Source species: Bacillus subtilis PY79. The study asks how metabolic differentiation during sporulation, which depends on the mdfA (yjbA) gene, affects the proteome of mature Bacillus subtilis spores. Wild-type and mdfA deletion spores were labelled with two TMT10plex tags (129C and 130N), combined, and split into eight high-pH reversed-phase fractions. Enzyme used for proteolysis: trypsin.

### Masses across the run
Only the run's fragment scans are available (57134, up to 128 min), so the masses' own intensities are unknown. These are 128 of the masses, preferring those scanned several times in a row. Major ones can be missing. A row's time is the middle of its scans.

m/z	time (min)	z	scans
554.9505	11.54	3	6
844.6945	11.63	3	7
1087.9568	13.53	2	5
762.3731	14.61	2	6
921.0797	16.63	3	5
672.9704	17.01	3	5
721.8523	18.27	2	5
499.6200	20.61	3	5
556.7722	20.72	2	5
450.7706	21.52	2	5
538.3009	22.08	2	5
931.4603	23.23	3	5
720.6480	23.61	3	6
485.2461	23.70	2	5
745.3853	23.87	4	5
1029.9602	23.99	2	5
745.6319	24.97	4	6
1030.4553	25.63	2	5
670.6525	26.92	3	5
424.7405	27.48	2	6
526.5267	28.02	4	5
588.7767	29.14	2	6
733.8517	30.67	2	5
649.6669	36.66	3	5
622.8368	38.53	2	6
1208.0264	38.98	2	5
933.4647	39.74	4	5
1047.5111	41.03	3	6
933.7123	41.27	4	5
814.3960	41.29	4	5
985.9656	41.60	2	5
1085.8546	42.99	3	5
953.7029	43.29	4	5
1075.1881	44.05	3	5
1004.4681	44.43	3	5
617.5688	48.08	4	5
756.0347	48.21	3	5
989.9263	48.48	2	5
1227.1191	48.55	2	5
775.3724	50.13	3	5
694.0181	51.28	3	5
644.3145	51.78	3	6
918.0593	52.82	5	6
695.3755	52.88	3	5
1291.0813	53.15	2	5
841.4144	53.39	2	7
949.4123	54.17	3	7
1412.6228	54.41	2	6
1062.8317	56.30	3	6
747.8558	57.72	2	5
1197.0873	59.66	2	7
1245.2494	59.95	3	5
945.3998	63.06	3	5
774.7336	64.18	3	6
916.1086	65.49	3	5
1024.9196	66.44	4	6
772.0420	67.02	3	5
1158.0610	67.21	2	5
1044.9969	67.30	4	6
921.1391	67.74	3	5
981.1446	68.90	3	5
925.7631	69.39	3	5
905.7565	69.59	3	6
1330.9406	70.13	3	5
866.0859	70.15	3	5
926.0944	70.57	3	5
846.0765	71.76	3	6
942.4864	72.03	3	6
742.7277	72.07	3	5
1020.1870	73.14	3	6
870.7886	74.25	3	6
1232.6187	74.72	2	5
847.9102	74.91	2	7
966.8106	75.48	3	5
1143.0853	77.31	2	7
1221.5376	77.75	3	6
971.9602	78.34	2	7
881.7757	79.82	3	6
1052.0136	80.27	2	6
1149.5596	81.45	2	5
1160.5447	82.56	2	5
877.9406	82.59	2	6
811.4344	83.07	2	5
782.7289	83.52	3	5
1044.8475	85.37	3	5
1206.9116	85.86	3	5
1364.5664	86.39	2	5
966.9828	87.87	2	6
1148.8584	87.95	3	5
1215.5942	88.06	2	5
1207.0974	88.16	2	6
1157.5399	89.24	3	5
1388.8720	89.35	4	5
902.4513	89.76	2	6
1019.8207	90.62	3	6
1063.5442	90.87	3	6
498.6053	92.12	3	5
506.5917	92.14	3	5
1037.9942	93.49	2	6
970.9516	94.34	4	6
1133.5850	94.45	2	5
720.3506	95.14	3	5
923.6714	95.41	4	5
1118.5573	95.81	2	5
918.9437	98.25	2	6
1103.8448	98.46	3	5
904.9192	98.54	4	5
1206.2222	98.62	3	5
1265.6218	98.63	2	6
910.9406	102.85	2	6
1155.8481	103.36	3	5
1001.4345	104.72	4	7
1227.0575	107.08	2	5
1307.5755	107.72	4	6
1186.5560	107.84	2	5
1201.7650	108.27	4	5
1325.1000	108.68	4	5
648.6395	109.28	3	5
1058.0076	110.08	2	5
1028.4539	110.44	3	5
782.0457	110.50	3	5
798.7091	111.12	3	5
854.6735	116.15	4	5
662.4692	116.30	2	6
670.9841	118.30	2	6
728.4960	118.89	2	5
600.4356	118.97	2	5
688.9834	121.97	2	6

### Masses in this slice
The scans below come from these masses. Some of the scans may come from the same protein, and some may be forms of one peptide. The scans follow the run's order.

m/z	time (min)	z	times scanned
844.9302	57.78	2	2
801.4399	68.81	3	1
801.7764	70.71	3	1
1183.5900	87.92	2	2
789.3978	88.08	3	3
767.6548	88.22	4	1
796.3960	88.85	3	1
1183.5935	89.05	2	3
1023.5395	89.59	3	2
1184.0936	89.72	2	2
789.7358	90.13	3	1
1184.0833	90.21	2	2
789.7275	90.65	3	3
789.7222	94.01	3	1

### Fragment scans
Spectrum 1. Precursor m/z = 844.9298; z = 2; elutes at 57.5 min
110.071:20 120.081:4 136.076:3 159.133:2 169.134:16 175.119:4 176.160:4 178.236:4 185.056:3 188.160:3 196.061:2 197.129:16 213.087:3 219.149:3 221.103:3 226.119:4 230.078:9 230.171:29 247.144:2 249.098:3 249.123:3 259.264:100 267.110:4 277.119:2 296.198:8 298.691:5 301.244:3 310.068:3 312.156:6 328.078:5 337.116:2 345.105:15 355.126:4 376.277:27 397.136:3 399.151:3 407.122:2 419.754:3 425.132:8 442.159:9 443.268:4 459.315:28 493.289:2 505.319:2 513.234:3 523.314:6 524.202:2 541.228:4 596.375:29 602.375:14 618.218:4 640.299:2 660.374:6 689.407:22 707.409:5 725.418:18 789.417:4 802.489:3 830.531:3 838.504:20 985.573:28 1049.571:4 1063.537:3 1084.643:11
Candidates: {"DNDPVVFLEHM[Oxidation]K[TMT6plex]": 0.99}
Protein: Pyruvate dehydrogenase E1 component subunit beta (pdhB, P21882)
Peaks accounted for: 230.171 (whole tag), 596.375 (y3-CH4SO), 985.573 (y6-CH4SO), 459.315 (y2-CH4SO), 376.277 (y1), 838.504 (y5-CH4SO), 110.071 (imm(H)), 725.418 (y4-CH4SO), 345.105 (b3), 1084.643 (y7-CH4SO), 442.159 (b4), 230.078 (b2), 425.132 (b4-NH3), 296.198 (PVV internal), 523.314 (y2), 660.374 (y3), 312.156 (DPV internal), 328.078 (b3-NH3), 541.228 (b5), 1049.571 (y6), 120.081 (imm(F)), 789.417 (y4), 443.268 (PVVF internal), 513.234 (a5), 640.299 (b6), 524.202 (b5-NH3)

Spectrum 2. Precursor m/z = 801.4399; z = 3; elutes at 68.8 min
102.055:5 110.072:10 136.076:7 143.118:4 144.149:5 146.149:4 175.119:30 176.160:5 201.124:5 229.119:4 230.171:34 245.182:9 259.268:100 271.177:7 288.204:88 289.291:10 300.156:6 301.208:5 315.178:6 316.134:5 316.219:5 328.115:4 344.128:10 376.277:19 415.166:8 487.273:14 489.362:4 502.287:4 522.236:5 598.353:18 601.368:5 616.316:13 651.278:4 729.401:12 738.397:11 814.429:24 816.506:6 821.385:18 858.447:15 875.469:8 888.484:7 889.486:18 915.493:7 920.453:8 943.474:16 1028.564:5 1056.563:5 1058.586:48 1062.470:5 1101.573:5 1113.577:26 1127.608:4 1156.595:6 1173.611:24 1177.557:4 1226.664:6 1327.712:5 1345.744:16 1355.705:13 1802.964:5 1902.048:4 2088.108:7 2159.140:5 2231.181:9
Candidates: {"[TMT6plex]-AAEELEK[TMT6plex]DGISAEVVDLR": 0.90}
Protein: a variant or close relative of Pyruvate dehydrogenase E1 component subunit beta (pdhB, P21882)
Peaks accounted for: 288.204 (y2), 1058.586 (y10), 230.171 (whole tag), 175.119 (y1), 1173.611 (y11), 888.484 (y8), 271.177 (y2-NH3), 300.156 (AEV internal), 1156.595 (y11-NH3), 102.055 (imm(E)), 301.208 (b1), 1327.712 (b8-NH3), 601.368 (y5), 1902.048 (y15)

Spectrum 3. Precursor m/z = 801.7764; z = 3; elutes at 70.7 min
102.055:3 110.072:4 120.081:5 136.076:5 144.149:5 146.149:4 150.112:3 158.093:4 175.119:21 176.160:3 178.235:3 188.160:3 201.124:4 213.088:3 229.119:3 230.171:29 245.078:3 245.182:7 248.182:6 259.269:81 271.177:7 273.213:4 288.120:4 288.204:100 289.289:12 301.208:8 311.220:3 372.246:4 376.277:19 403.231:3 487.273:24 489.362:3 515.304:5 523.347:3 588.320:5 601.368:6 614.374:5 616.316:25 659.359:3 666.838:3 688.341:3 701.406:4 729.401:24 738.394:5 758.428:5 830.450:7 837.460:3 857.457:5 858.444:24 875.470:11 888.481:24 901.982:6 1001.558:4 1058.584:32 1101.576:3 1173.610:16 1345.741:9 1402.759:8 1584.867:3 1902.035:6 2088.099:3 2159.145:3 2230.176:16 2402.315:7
Candidates: {"[TMT6plex]-AAEELEK[TMT6plex]DGISAEVVDLR picked at isotope +1": 0.98}
Protein: a variant or close relative of Pyruvate dehydrogenase E1 component subunit beta (pdhB, P21882)
Peaks accounted for: 288.204 (y2), 1058.584 (y10), 230.171 (whole tag), 888.481 (y8), 175.119 (y1), 1173.610 (y11), 301.208 (b1), 2402.315 (prec), 271.177 (y2-NH3), 601.368 (y5), 1902.035 (y15), 288.120 (SAE internal), 1001.558 (y9), 273.213 (a1), 372.246 (b2), 158.093 (y1-NH3), 659.359 (EK[TMT6plex]DG internal), 102.055 (imm(E)), 1584.867 (b11-NH3), 403.231 (y3)

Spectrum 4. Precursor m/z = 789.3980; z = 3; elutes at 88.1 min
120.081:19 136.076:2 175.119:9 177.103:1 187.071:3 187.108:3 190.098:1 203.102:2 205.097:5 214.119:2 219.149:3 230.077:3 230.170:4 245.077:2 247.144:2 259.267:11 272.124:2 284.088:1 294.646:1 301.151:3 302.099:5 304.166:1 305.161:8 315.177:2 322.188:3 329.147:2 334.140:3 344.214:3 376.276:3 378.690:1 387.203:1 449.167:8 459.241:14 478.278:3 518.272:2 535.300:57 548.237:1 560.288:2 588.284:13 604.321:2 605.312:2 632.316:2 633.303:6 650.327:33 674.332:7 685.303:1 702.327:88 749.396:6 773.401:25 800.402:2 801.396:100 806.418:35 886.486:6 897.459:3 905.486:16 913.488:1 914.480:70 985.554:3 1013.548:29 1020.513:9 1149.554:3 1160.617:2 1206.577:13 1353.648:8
Candidates: {"[TMT6plex]-NDENVLVFGEDVGVN[Deamidated]GGVFR": 0.99}
Protein: Pyruvate dehydrogenase E1 component subunit beta (pdhB, P21882)
Peaks accounted for: 801.396 (b5), 702.327 (b4), 914.480 (b6), 535.300 (y5), 806.418 (y8), 650.327 (y6), 1013.548 (b7), 773.401 (a5), 120.081 (imm(F)), 905.486 (y9), 459.241 (b2), 588.284 (b3), 1206.577 (y12), 1020.513 (y10), 175.119 (y1), 1353.648 (y13), 449.167 (FGED internal), 305.161 (y2-NH3), 674.332 (a4), 633.303 (y6-NH3), 886.486 (a6), 749.396 (y7), 205.097 (FG internal), 302.099 (GED internal), 230.170 (whole tag), 187.071 (GE internal), 1149.554 (y11), 478.278 (y4), 322.188 (y2), 219.149 (VF-CO internal), 334.140 (FGE internal), 230.077 (N[Deamidated]GG internal), 344.214 (b1), 985.554 (a7), 897.459 (b6-NH3), 245.077 (DE internal), 214.119 (NV internal), 1160.617 (b8), 329.147 (GVN[Deamidated]G internal), 247.144 (VF internal), 560.288 (a3), 272.124 (DVG internal), 518.272 (y5-NH3), 177.103 (FG-CO internal), 284.088 (GED-H2O internal), 304.166 (VFG internal), 685.303 (b4-NH3)

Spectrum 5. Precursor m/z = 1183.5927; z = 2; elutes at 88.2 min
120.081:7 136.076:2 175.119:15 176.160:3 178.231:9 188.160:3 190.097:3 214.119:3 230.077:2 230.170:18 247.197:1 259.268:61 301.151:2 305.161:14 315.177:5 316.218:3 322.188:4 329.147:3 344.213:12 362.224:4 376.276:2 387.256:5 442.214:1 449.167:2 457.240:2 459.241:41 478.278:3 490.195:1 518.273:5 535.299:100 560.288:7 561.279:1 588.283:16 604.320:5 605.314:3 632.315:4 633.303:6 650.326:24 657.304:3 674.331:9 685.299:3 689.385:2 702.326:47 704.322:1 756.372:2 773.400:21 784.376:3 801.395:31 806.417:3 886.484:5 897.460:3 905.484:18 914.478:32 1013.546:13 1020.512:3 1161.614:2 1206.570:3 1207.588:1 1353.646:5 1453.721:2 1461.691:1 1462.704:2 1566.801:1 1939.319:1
The same neutral mass as scan 4, at another charge and at about the same time. Recurring here: scan 4's y4, y5, y6, y8, y9, y10, y12 and y13.
Candidates: {"[TMT6plex]-NDENVLVFGEDVGVN[Deamidated]GGVFR": 0.99}
Protein: Pyruvate dehydrogenase E1 component subunit beta (pdhB, P21882)
Peaks accounted for: 535.299 (y5), 702.326 (b4), 459.241 (b2), 914.478 (b6), 801.395 (b5), 650.326 (y6), 773.400 (a5), 230.170 (whole tag), 905.484 (y9), 588.283 (b3), 175.119 (y1), 305.161 (y2-NH3), 1013.546 (b7), 344.213 (b1), 674.331 (a4), 120.081 (imm(F)), 560.288 (a3), 633.303 (y6-NH3), 886.484 (a6), 1353.646 (y13), 518.273 (y5-NH3), 322.188 (y2), 806.417 (y8), 214.119 (NV internal), 897.460 (b6-NH3), 316.218 (a1), 478.278 (y4), 329.147 (GVN[Deamidated]G internal), 685.299 (b4-NH3), 784.376 (b5-NH3), 1020.512 (y10), 1206.570 (y12), 449.167 (FGED internal), 230.077 (N[Deamidated]GG internal), 442.214 (b2-NH3)

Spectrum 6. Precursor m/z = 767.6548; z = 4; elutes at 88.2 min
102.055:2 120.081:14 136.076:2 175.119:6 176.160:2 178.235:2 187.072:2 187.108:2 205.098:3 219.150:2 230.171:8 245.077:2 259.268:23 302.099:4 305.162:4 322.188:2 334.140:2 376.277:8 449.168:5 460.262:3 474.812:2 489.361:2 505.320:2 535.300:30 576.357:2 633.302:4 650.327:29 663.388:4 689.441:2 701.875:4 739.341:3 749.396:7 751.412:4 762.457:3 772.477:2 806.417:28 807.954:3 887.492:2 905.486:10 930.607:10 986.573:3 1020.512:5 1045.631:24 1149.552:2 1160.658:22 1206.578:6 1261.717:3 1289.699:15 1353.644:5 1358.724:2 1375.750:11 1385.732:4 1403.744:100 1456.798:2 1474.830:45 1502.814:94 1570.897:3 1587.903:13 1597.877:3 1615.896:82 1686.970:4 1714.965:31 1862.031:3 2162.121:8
Against scan 4, this peptide measures about 701.42 Da heavier. The peaks in common include scan 4's y6, y7, y8, y9, y10, y11, y12 and y13. Shifted by that mass: that scan's b1 to 1045.631 (b5 here), b2 to 1160.658 (b6 here), b3 to 1289.699 (b7 here), b4 to 1403.744 (b8 here), b5 to 1502.814 (b9 here).
Candidates: {"[TMT6plex]-TELK[TMT6plex]N[Deamidated]DENVLVFGEDVGVN[Deamidated]GGVFR": 0.99}
Protein: Pyruvate dehydrogenase E1 component subunit beta (pdhB, P21882)
Peaks accounted for: 1403.744 (b8), 1502.814 (b9), 1615.896 (b10), 1714.965 (b11), 535.300 (y5), 650.327 (y6), 806.417 (y8), 1045.631 (b5), 1160.658 (b6), 1289.699 (b7), 120.081 (imm(F)), 1587.903 (a10), 1375.750 (a8), 930.607 (b4), 905.486 (y9), 230.171 (whole tag), 749.396 (y7), 1206.578 (y12), 175.119 (y1), 1020.512 (y10), 449.168 (FGED internal), 1353.644 (y13), 1385.732 (b8-H2O), 302.099 (GED internal), 633.302 (y6-NH3), 305.162 (y2-NH3), 1686.970 (a11), 1597.877 (b10-H2O), 1862.031 (b12), 460.262 (b2), 205.098 (FG internal), 245.077 (DE internal), 187.072 (GE internal), 334.140 (FGE internal), 322.188 (y2), 1149.552 (y11), 102.055 (imm(E))

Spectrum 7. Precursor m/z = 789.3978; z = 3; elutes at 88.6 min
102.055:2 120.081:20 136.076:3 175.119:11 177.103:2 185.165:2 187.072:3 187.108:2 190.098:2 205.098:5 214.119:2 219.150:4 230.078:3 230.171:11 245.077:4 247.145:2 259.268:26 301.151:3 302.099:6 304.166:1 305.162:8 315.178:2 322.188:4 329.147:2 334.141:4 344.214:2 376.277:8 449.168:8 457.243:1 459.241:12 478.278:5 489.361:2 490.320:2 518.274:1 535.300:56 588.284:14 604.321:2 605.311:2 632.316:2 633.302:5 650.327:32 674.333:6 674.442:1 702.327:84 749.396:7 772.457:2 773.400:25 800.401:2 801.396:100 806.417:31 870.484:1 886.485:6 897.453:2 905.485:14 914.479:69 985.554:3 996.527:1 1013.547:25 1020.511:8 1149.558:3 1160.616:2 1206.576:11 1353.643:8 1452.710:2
Same precursor as scan 4. Recurring here: that scan's y6, y7, y8, y9, y10, y11, y12 and y13.
Candidates: {"[TMT6plex]-NDENVLVFGEDVGVN[Deamidated]GGVFR": 0.99}
Protein: Pyruvate dehydrogenase E1 component subunit beta (pdhB, P21882)
Peaks accounted for: 801.396 (b5), 702.327 (b4), 914.479 (b6), 535.300 (y5), 650.327 (y6), 806.417 (y8), 773.400 (a5), 1013.547 (b7), 120.081 (imm(F)), 905.485 (y9), 588.284 (b3), 459.241 (b2), 1206.576 (y12), 230.171 (whole tag), 175.119 (y1), 1353.643 (y13), 1020.511 (y10), 449.168 (FGED internal), 305.162 (y2-NH3), 749.396 (y7), 302.099 (GED internal), 886.485 (a6), 674.333 (a4), 205.098 (FG internal), 633.302 (y6-NH3), 478.278 (y4), 334.141 (FGE internal), 219.150 (VF-CO internal), 322.188 (y2), 245.077 (DE internal), 187.072 (GE internal), 985.554 (a7), 1149.558 (y11), 230.078 (N[Deamidated]GG internal), 247.145 (VF internal), 102.055 (imm(E)), 344.214 (b1), 897.453 (b6-NH3), 329.147 (GVN[Deamidated]G internal), 1452.710 (y14), 1160.616 (b8), 214.119 (NV internal), 177.103 (FG-CO internal), 996.527 (b7-NH3), 304.166 (VFG internal), 518.274 (y5-NH3)

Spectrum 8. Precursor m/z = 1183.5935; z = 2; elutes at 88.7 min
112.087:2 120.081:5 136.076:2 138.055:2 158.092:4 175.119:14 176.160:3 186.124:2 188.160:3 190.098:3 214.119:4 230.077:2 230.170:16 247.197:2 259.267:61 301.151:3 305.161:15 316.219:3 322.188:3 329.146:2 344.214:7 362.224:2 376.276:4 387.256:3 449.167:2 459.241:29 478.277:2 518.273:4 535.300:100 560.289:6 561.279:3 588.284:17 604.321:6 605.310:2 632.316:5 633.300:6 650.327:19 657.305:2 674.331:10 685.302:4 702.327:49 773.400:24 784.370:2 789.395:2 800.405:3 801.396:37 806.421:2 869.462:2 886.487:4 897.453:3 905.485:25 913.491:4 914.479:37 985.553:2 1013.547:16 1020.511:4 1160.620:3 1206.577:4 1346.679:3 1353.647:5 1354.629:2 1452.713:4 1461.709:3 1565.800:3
The same neutral mass as scan 4, in a different charge state. Shared peaks include scan 4's y4, y5, y6, y8, y9, y10, y12 and y13.
Candidates: {"[TMT6plex]-NDENVLVFGEDVGVN[Deamidated]GGVFR": 0.99}
Protein: Pyruvate dehydrogenase E1 component subunit beta (pdhB, P21882)
Peaks accounted for: 535.300 (y5), 702.327 (b4), 914.479 (b6), 801.396 (b5), 459.241 (b2), 905.485 (y9), 773.400 (a5), 650.327 (y6), 588.284 (b3), 230.170 (whole tag), 1013.547 (b7), 305.161 (y2-NH3), 175.119 (y1), 674.331 (a4), 344.214 (b1), 560.289 (a3), 633.300 (y6-NH3), 120.081 (imm(F)), 1353.647 (y13), 518.273 (y5-NH3), 1206.577 (y12), 214.119 (NV internal), 1020.511 (y10), 158.092 (y1-NH3), 886.487 (a6), 685.302 (b4-NH3), 1452.713 (y14), 1160.620 (b8), 316.219 (a1), 897.453 (b6-NH3), 1565.800 (y15), 1461.709 (b11), 322.188 (y2), 1346.679 (b10), 806.421 (y8), 230.077 (N[Deamidated]GG internal), 329.146 (GVN[Deamidated]G internal), 449.167 (FGED internal), 478.277 (y4), 985.553 (a7), 789.395 (y8-NH3), 784.370 (b5-NH3), 112.087 (imm(R-NH3)), 186.124 (NV-CO internal)

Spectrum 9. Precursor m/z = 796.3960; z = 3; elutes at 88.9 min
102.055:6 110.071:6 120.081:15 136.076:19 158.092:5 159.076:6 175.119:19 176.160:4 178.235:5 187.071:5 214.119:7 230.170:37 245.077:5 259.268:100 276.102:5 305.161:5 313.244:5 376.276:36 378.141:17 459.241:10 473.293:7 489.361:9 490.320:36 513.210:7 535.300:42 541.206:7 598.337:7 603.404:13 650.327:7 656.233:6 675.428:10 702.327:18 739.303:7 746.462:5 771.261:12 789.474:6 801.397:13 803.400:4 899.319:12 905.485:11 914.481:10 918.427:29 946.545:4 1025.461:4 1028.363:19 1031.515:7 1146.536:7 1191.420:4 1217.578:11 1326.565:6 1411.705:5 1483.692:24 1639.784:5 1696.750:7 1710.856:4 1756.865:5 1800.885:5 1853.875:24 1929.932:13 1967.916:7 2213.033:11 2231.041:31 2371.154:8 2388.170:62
Candidates: {"[TMT6plex]-NDENVLVFGEDVGVNGGVFR + a sodium ion in place of a proton (+21.982 Da) (site open)": 0.40, "something unlisted": 0.60}
Protein: Pyruvate dehydrogenase E1 component subunit beta (pdhB, P21882), if the peptide is right
Peaks accounted for: 535.300 (y5), 230.170 (whole tag), 1483.692 (b11), 175.119 (y1), 702.327 (b4), 120.081 (imm(F)), 801.397 (b5), 914.481 (b6), 459.241 (b2), 214.119 (GGV internal), 102.055 (imm(E)), 1639.784 (b13), 158.092 (y1-NH3), 305.161 (y2-NH3)

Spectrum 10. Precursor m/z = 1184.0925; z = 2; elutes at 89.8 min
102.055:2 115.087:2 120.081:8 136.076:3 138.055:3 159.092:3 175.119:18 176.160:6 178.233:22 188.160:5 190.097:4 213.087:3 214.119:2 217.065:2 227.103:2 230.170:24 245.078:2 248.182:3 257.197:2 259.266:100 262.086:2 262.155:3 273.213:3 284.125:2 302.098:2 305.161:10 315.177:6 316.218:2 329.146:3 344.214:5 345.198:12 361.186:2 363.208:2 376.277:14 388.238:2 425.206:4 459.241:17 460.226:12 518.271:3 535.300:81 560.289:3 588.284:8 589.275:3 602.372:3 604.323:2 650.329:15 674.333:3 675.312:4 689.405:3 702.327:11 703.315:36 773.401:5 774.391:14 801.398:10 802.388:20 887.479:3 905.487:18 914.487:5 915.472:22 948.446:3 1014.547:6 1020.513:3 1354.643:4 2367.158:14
Relative to scan 8, the neutral mass is about 1.00 Da heavier. Shared peaks include scan 8's b1, b2, b3, y1, y5, y6, y9 and y10. Shifted by that mass: scan 8's b4 to 703.315, b5 to 802.388, b6 to 915.472.
Candidates: {"[TMT6plex]-NDEN[Deamidated]VLVFGEDVGVN[Deamidated]GGVFR": 0.85, "something unlisted": 0.15}
Protein: Pyruvate dehydrogenase E1 component subunit beta (pdhB, P21882)
Peaks accounted for: 535.300 (y5), 703.315 (b4), 230.170 (whole tag), 915.472 (b6), 802.388 (b5), 905.487 (y9), 175.119 (y1), 459.241 (b2), 650.329 (y6), 774.391 (y15-H2O²⁺), 2367.158 (prec), 305.161 (y2-NH3), 588.284 (b3), 120.081 (imm(F)), 344.214 (b1), 675.312 (a4), 1020.513 (y10), 329.146 (GVN[Deamidated]G internal), 518.271 (y5-NH3), 560.289 (a3), 214.119 (GGV internal), 316.218 (a1), 102.055 (imm(E)), 302.098 (GED internal), 361.186 (GGVF internal), 245.078 (DE internal)

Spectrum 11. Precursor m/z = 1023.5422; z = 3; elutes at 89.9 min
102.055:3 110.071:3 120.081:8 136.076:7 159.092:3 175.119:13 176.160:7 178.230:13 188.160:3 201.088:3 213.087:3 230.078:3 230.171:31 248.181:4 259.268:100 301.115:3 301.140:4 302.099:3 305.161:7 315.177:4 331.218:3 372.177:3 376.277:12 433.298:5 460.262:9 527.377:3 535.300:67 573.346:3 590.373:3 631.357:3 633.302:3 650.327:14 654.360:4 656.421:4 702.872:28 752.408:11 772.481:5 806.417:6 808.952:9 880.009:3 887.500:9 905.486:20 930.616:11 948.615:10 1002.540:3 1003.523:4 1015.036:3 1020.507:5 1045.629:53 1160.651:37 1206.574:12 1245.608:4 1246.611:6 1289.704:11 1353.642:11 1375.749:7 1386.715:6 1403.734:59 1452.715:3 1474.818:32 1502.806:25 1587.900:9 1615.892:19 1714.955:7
Candidates: {"[TMT6plex]-TELK[TMT6plex]NDENVLVFGEDVGVN[Deamidated]GGVFR picked at isotope +2": 0.40, "something unlisted": 0.60}
Protein: Pyruvate dehydrogenase E1 component subunit beta (pdhB, P21882), if the peptide is right
Peaks accounted for: 535.300 (y5), 230.171 (whole tag), 905.486 (y9), 650.327 (y6), 175.119 (y1), 1206.574 (y12), 1353.642 (y13), 460.262 (b2), 120.081 (imm(F)), 305.161 (y2-NH3), 806.417 (y8), 1020.507 (y10), 573.346 (b3), 1452.715 (y14), 102.055 (imm(E)), 302.099 (GED internal), 331.218 (b1), 230.078 (N[Deamidated]GG internal), 633.302 (y6-NH3)

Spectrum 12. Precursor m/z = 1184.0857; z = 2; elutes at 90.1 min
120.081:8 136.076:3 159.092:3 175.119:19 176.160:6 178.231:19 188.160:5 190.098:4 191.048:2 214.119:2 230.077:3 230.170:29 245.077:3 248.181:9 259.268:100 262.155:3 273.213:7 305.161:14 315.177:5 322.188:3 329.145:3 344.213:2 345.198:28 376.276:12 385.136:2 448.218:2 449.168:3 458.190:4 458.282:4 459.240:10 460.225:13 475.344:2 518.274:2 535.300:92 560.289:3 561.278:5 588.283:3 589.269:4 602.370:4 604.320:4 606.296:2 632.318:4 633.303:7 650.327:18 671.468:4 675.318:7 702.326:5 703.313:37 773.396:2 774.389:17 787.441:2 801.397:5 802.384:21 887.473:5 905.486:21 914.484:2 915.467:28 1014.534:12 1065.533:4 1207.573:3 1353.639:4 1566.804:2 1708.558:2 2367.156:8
Same precursor as scan 10 and at about the same time. A modification may sit on another residue here, which would move the fragments between the two sites. The peaks in common include that scan's b4, b5, b6, y1, y5, y6 and y9.
Candidates: {"[TMT6plex]-N[Deamidated]DENVLVFGEDVGVN[Deamidated]GGVFR": 0.85, "[TMT6plex]-NDEN[Deamidated]VLVFGEDVGVN[Deamidated]GGVFR": 0.10}
The doubt is over which residue is modified.
Protein: Pyruvate dehydrogenase E1 component subunit beta (pdhB, P21882)
Peaks accounted for, taking the likeliest candidate: 535.300 (y5), 703.313 (b4), 230.170 (whole tag), 345.198 (b1), 915.467 (b6), 802.384 (b5), 905.486 (y9), 175.119 (y1), 650.327 (y6), 774.389 (a5), 305.161 (y2-NH3), 460.225 (b2), 1014.534 (b7), 120.081 (imm(F)), 675.318 (a4), 633.303 (y6-NH3), 887.473 (a6), 561.278 (a3), 589.269 (b3), 1353.639 (y13), 458.190 (DENV internal), 449.168 (FGED internal), 245.077 (DE internal), 329.145 (GVN[Deamidated]G internal), 322.188 (y2), 230.077 (N[Deamidated]GG internal), 518.274 (y5-NH3), 214.119 (NV internal)

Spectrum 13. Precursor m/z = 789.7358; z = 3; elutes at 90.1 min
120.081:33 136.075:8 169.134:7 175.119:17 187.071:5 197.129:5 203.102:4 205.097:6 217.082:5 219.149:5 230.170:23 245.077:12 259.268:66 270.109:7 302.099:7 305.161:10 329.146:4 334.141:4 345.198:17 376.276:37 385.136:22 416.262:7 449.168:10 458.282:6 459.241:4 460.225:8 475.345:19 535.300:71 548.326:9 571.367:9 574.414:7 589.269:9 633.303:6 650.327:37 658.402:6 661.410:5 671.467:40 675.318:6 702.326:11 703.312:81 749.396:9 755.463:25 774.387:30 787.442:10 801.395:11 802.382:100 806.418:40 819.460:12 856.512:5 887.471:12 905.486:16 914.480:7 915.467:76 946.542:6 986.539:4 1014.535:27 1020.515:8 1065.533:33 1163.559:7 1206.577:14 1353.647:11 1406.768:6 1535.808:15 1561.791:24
Candidates: {"[TMT6plex]-NDENVLVFGEDVGVN[Deamidated]GGVFR picked at isotope +1": 0.45, "something unlisted": 0.55}
Protein: Pyruvate dehydrogenase E1 component subunit beta (pdhB, P21882), if the peptide is right
Peaks accounted for: 535.300 (y5), 806.418 (y8), 650.327 (y6), 120.081 (imm(F)), 230.170 (whole tag), 175.119 (y1), 905.486 (y9), 1206.577 (y12), 801.395 (b5), 702.326 (b4), 1353.647 (y13), 449.168 (FGED internal), 305.161 (y2-NH3), 749.396 (y7), 1020.515 (y10), 914.480 (b6), 302.099 (GED internal), 633.303 (y6-NH3), 459.241 (b2), 334.141 (FGE internal), 329.146 (GVN[Deamidated]G internal)

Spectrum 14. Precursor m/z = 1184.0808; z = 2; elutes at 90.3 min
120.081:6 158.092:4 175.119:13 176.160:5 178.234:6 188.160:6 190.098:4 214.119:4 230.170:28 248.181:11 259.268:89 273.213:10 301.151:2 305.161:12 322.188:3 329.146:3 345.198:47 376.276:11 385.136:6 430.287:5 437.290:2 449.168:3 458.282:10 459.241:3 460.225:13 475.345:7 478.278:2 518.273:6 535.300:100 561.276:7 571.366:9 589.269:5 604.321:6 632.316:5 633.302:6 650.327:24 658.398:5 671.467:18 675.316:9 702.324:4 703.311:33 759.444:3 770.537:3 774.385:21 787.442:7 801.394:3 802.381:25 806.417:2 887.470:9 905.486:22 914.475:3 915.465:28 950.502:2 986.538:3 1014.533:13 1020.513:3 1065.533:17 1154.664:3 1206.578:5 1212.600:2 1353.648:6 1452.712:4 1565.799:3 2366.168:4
Same precursor as scan 12 and at about the same time. The peaks in common include scan 12's b6, b7, y1, y2, y5, y6, y9 and y13.
Candidates: {"[TMT6plex]-N[Deamidated]DENVLVFGEDVGVN[Deamidated]GGVFR": 0.99}
Protein: Pyruvate dehydrogenase E1 component subunit beta (pdhB, P21882)
Peaks accounted for: 535.300 (y5), 345.198 (b1), 703.311 (b4), 230.170 (whole tag), 915.465 (b6), 802.381 (b5), 650.327 (y6), 905.486 (y9), 774.385 (a5), 460.225 (b2), 175.119 (y1), 1014.533 (b7), 305.161 (y2-NH3), 887.470 (a6), 675.316 (a4), 561.276 (a3), 120.081 (imm(F)), 1353.648 (y13), 633.302 (y6-NH3), 518.273 (y5-NH3), 1206.578 (y12), 589.269 (b3), 1452.712 (y14), 158.092 (y1-NH3), 214.119 (NV internal), 1020.513 (y10), 986.538 (a7), 1565.799 (y15), 329.146 (GVN[Deamidated]G internal), 322.188 (y2), 449.168 (FGED internal), 478.278 (y4), 806.417 (y8)

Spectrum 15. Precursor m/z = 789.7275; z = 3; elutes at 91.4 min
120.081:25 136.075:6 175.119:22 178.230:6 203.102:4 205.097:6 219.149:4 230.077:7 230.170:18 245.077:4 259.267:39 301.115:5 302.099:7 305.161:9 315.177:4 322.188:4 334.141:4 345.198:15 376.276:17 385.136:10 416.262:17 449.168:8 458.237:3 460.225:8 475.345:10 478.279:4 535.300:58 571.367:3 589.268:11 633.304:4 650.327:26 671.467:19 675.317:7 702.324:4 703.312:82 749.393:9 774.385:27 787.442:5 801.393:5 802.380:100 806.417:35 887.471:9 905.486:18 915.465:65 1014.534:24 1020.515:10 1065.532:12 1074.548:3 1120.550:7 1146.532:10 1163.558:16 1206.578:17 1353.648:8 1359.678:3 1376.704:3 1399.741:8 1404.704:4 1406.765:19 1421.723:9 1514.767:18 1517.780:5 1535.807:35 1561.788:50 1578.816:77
Same neutral mass as scan 12, at another charge. Shared peaks include that scan's b6, b7, y1, y2, y5, y6, y9 and y13.
Candidates: {"[TMT6plex]-N[Deamidated]DENVLVFGEDVGVN[Deamidated]GGVFR": 0.99}
Protein: Pyruvate dehydrogenase E1 component subunit beta (pdhB, P21882)
Peaks accounted for: 802.380 (b5), 703.312 (b4), 915.465 (b6), 535.300 (y5), 806.417 (y8), 774.385 (a5), 650.327 (y6), 120.081 (imm(F)), 1014.534 (b7), 175.119 (y1), 230.170 (whole tag), 905.486 (y9), 1206.578 (y12), 345.198 (b1), 589.268 (b3), 1020.515 (y10), 887.471 (a6), 749.393 (y7), 305.161 (y2-NH3), 1353.648 (y13), 460.225 (b2), 449.168 (FGED internal), 302.099 (GED internal), 230.077 (N[Deamidated]GG internal), 675.317 (a4), 205.097 (FG internal), 334.141 (FGE internal), 245.077 (DE internal), 322.188 (y2), 633.304 (y6-NH3), 478.279 (y4)

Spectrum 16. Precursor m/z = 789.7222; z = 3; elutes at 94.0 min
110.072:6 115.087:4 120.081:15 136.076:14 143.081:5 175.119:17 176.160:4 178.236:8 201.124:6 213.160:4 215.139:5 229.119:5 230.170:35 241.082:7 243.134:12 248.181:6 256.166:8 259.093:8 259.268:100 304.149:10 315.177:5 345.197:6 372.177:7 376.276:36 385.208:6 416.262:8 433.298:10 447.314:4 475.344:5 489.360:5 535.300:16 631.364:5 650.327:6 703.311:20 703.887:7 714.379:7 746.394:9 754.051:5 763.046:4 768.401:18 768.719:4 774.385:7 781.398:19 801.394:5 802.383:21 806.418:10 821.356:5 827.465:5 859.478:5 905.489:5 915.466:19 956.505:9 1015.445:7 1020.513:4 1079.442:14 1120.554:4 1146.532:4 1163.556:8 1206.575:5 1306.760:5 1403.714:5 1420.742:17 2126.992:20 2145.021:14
The same neutral mass as scan 14, in a different charge state, but 4 min later. Recurring here: scan 14's b6, y1, y5, y6, y8, y9, y10 and y12.
Candidates: {"[TMT6plex]-N[Deamidated]DENVLVFGEDVGVN[Deamidated]GGVFR": 0.95}
Protein: Pyruvate dehydrogenase E1 component subunit beta (pdhB, P21882)
Peaks accounted for: 230.170 (whole tag), 802.383 (b5), 703.311 (b4), 915.466 (b6), 175.119 (y1), 535.300 (y5), 120.081 (imm(F)), 806.418 (y8), 256.166 (VGV internal), 774.385 (a5), 345.197 (b1), 650.327 (y6), 1206.575 (y12), 905.489 (y9), 1020.513 (y10)

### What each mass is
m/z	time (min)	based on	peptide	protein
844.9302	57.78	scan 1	DNDPVVFLEHM[Oxidation]K[TMT6plex]	pdhB
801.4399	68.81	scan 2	[TMT6plex]-AAEELEK[TMT6plex]DGISAEVVDLR	a variant or close relative of pdhB
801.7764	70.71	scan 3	[TMT6plex]-AAEELEK[TMT6plex]DGISAEVVDLR picked at isotope +1	a variant or close relative of pdhB
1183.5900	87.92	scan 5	[TMT6plex]-NDENVLVFGEDVGVN[Deamidated]GGVFR	pdhB
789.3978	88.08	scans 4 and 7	[TMT6plex]-NDENVLVFGEDVGVN[Deamidated]GGVFR	pdhB
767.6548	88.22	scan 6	[TMT6plex]-TELK[TMT6plex]N[Deamidated]DENVLVFGEDVGVN[Deamidated]GGVFR	pdhB
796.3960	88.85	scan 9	[TMT6plex]-NDENVLVFGEDVGVNGGVFR, carrying a sodium ion in place of a proton (+21.982 Da) at an undetermined site (only a guess)	pdhB, if the peptide is right
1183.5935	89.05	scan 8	[TMT6plex]-NDENVLVFGEDVGVN[Deamidated]GGVFR	pdhB
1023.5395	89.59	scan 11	[TMT6plex]-TELK[TMT6plex]NDENVLVFGEDVGVN[Deamidated]GGVFR picked at isotope +2 (only a guess)	pdhB, if the peptide is right
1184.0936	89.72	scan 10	[TMT6plex]-NDEN[Deamidated]VLVFGEDVGVN[Deamidated]GGVFR	pdhB
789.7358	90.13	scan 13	[TMT6plex]-NDENVLVFGEDVGVN[Deamidated]GGVFR picked at isotope +1 (only a guess)	pdhB, if the peptide is right
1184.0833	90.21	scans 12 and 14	[TMT6plex]-N[Deamidated]DENVLVFGEDVGVN[Deamidated]GGVFR	pdhB
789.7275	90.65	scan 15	[TMT6plex]-N[Deamidated]DENVLVFGEDVGVN[Deamidated]GGVFR	pdhB
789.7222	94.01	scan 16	[TMT6plex]-N[Deamidated]DENVLVFGEDVGVN[Deamidated]GGVFR	pdhB

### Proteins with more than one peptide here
- Scans 1, 2, 3, 4, 5, 6, 7, 8, 10, 12, 14, 15 and 16: 4 peptides of Pyruvate dehydrogenase E1 component subunit beta (pdhB, P21882) or of its close relatives. Scans 9, 11 and 13 may belong here too.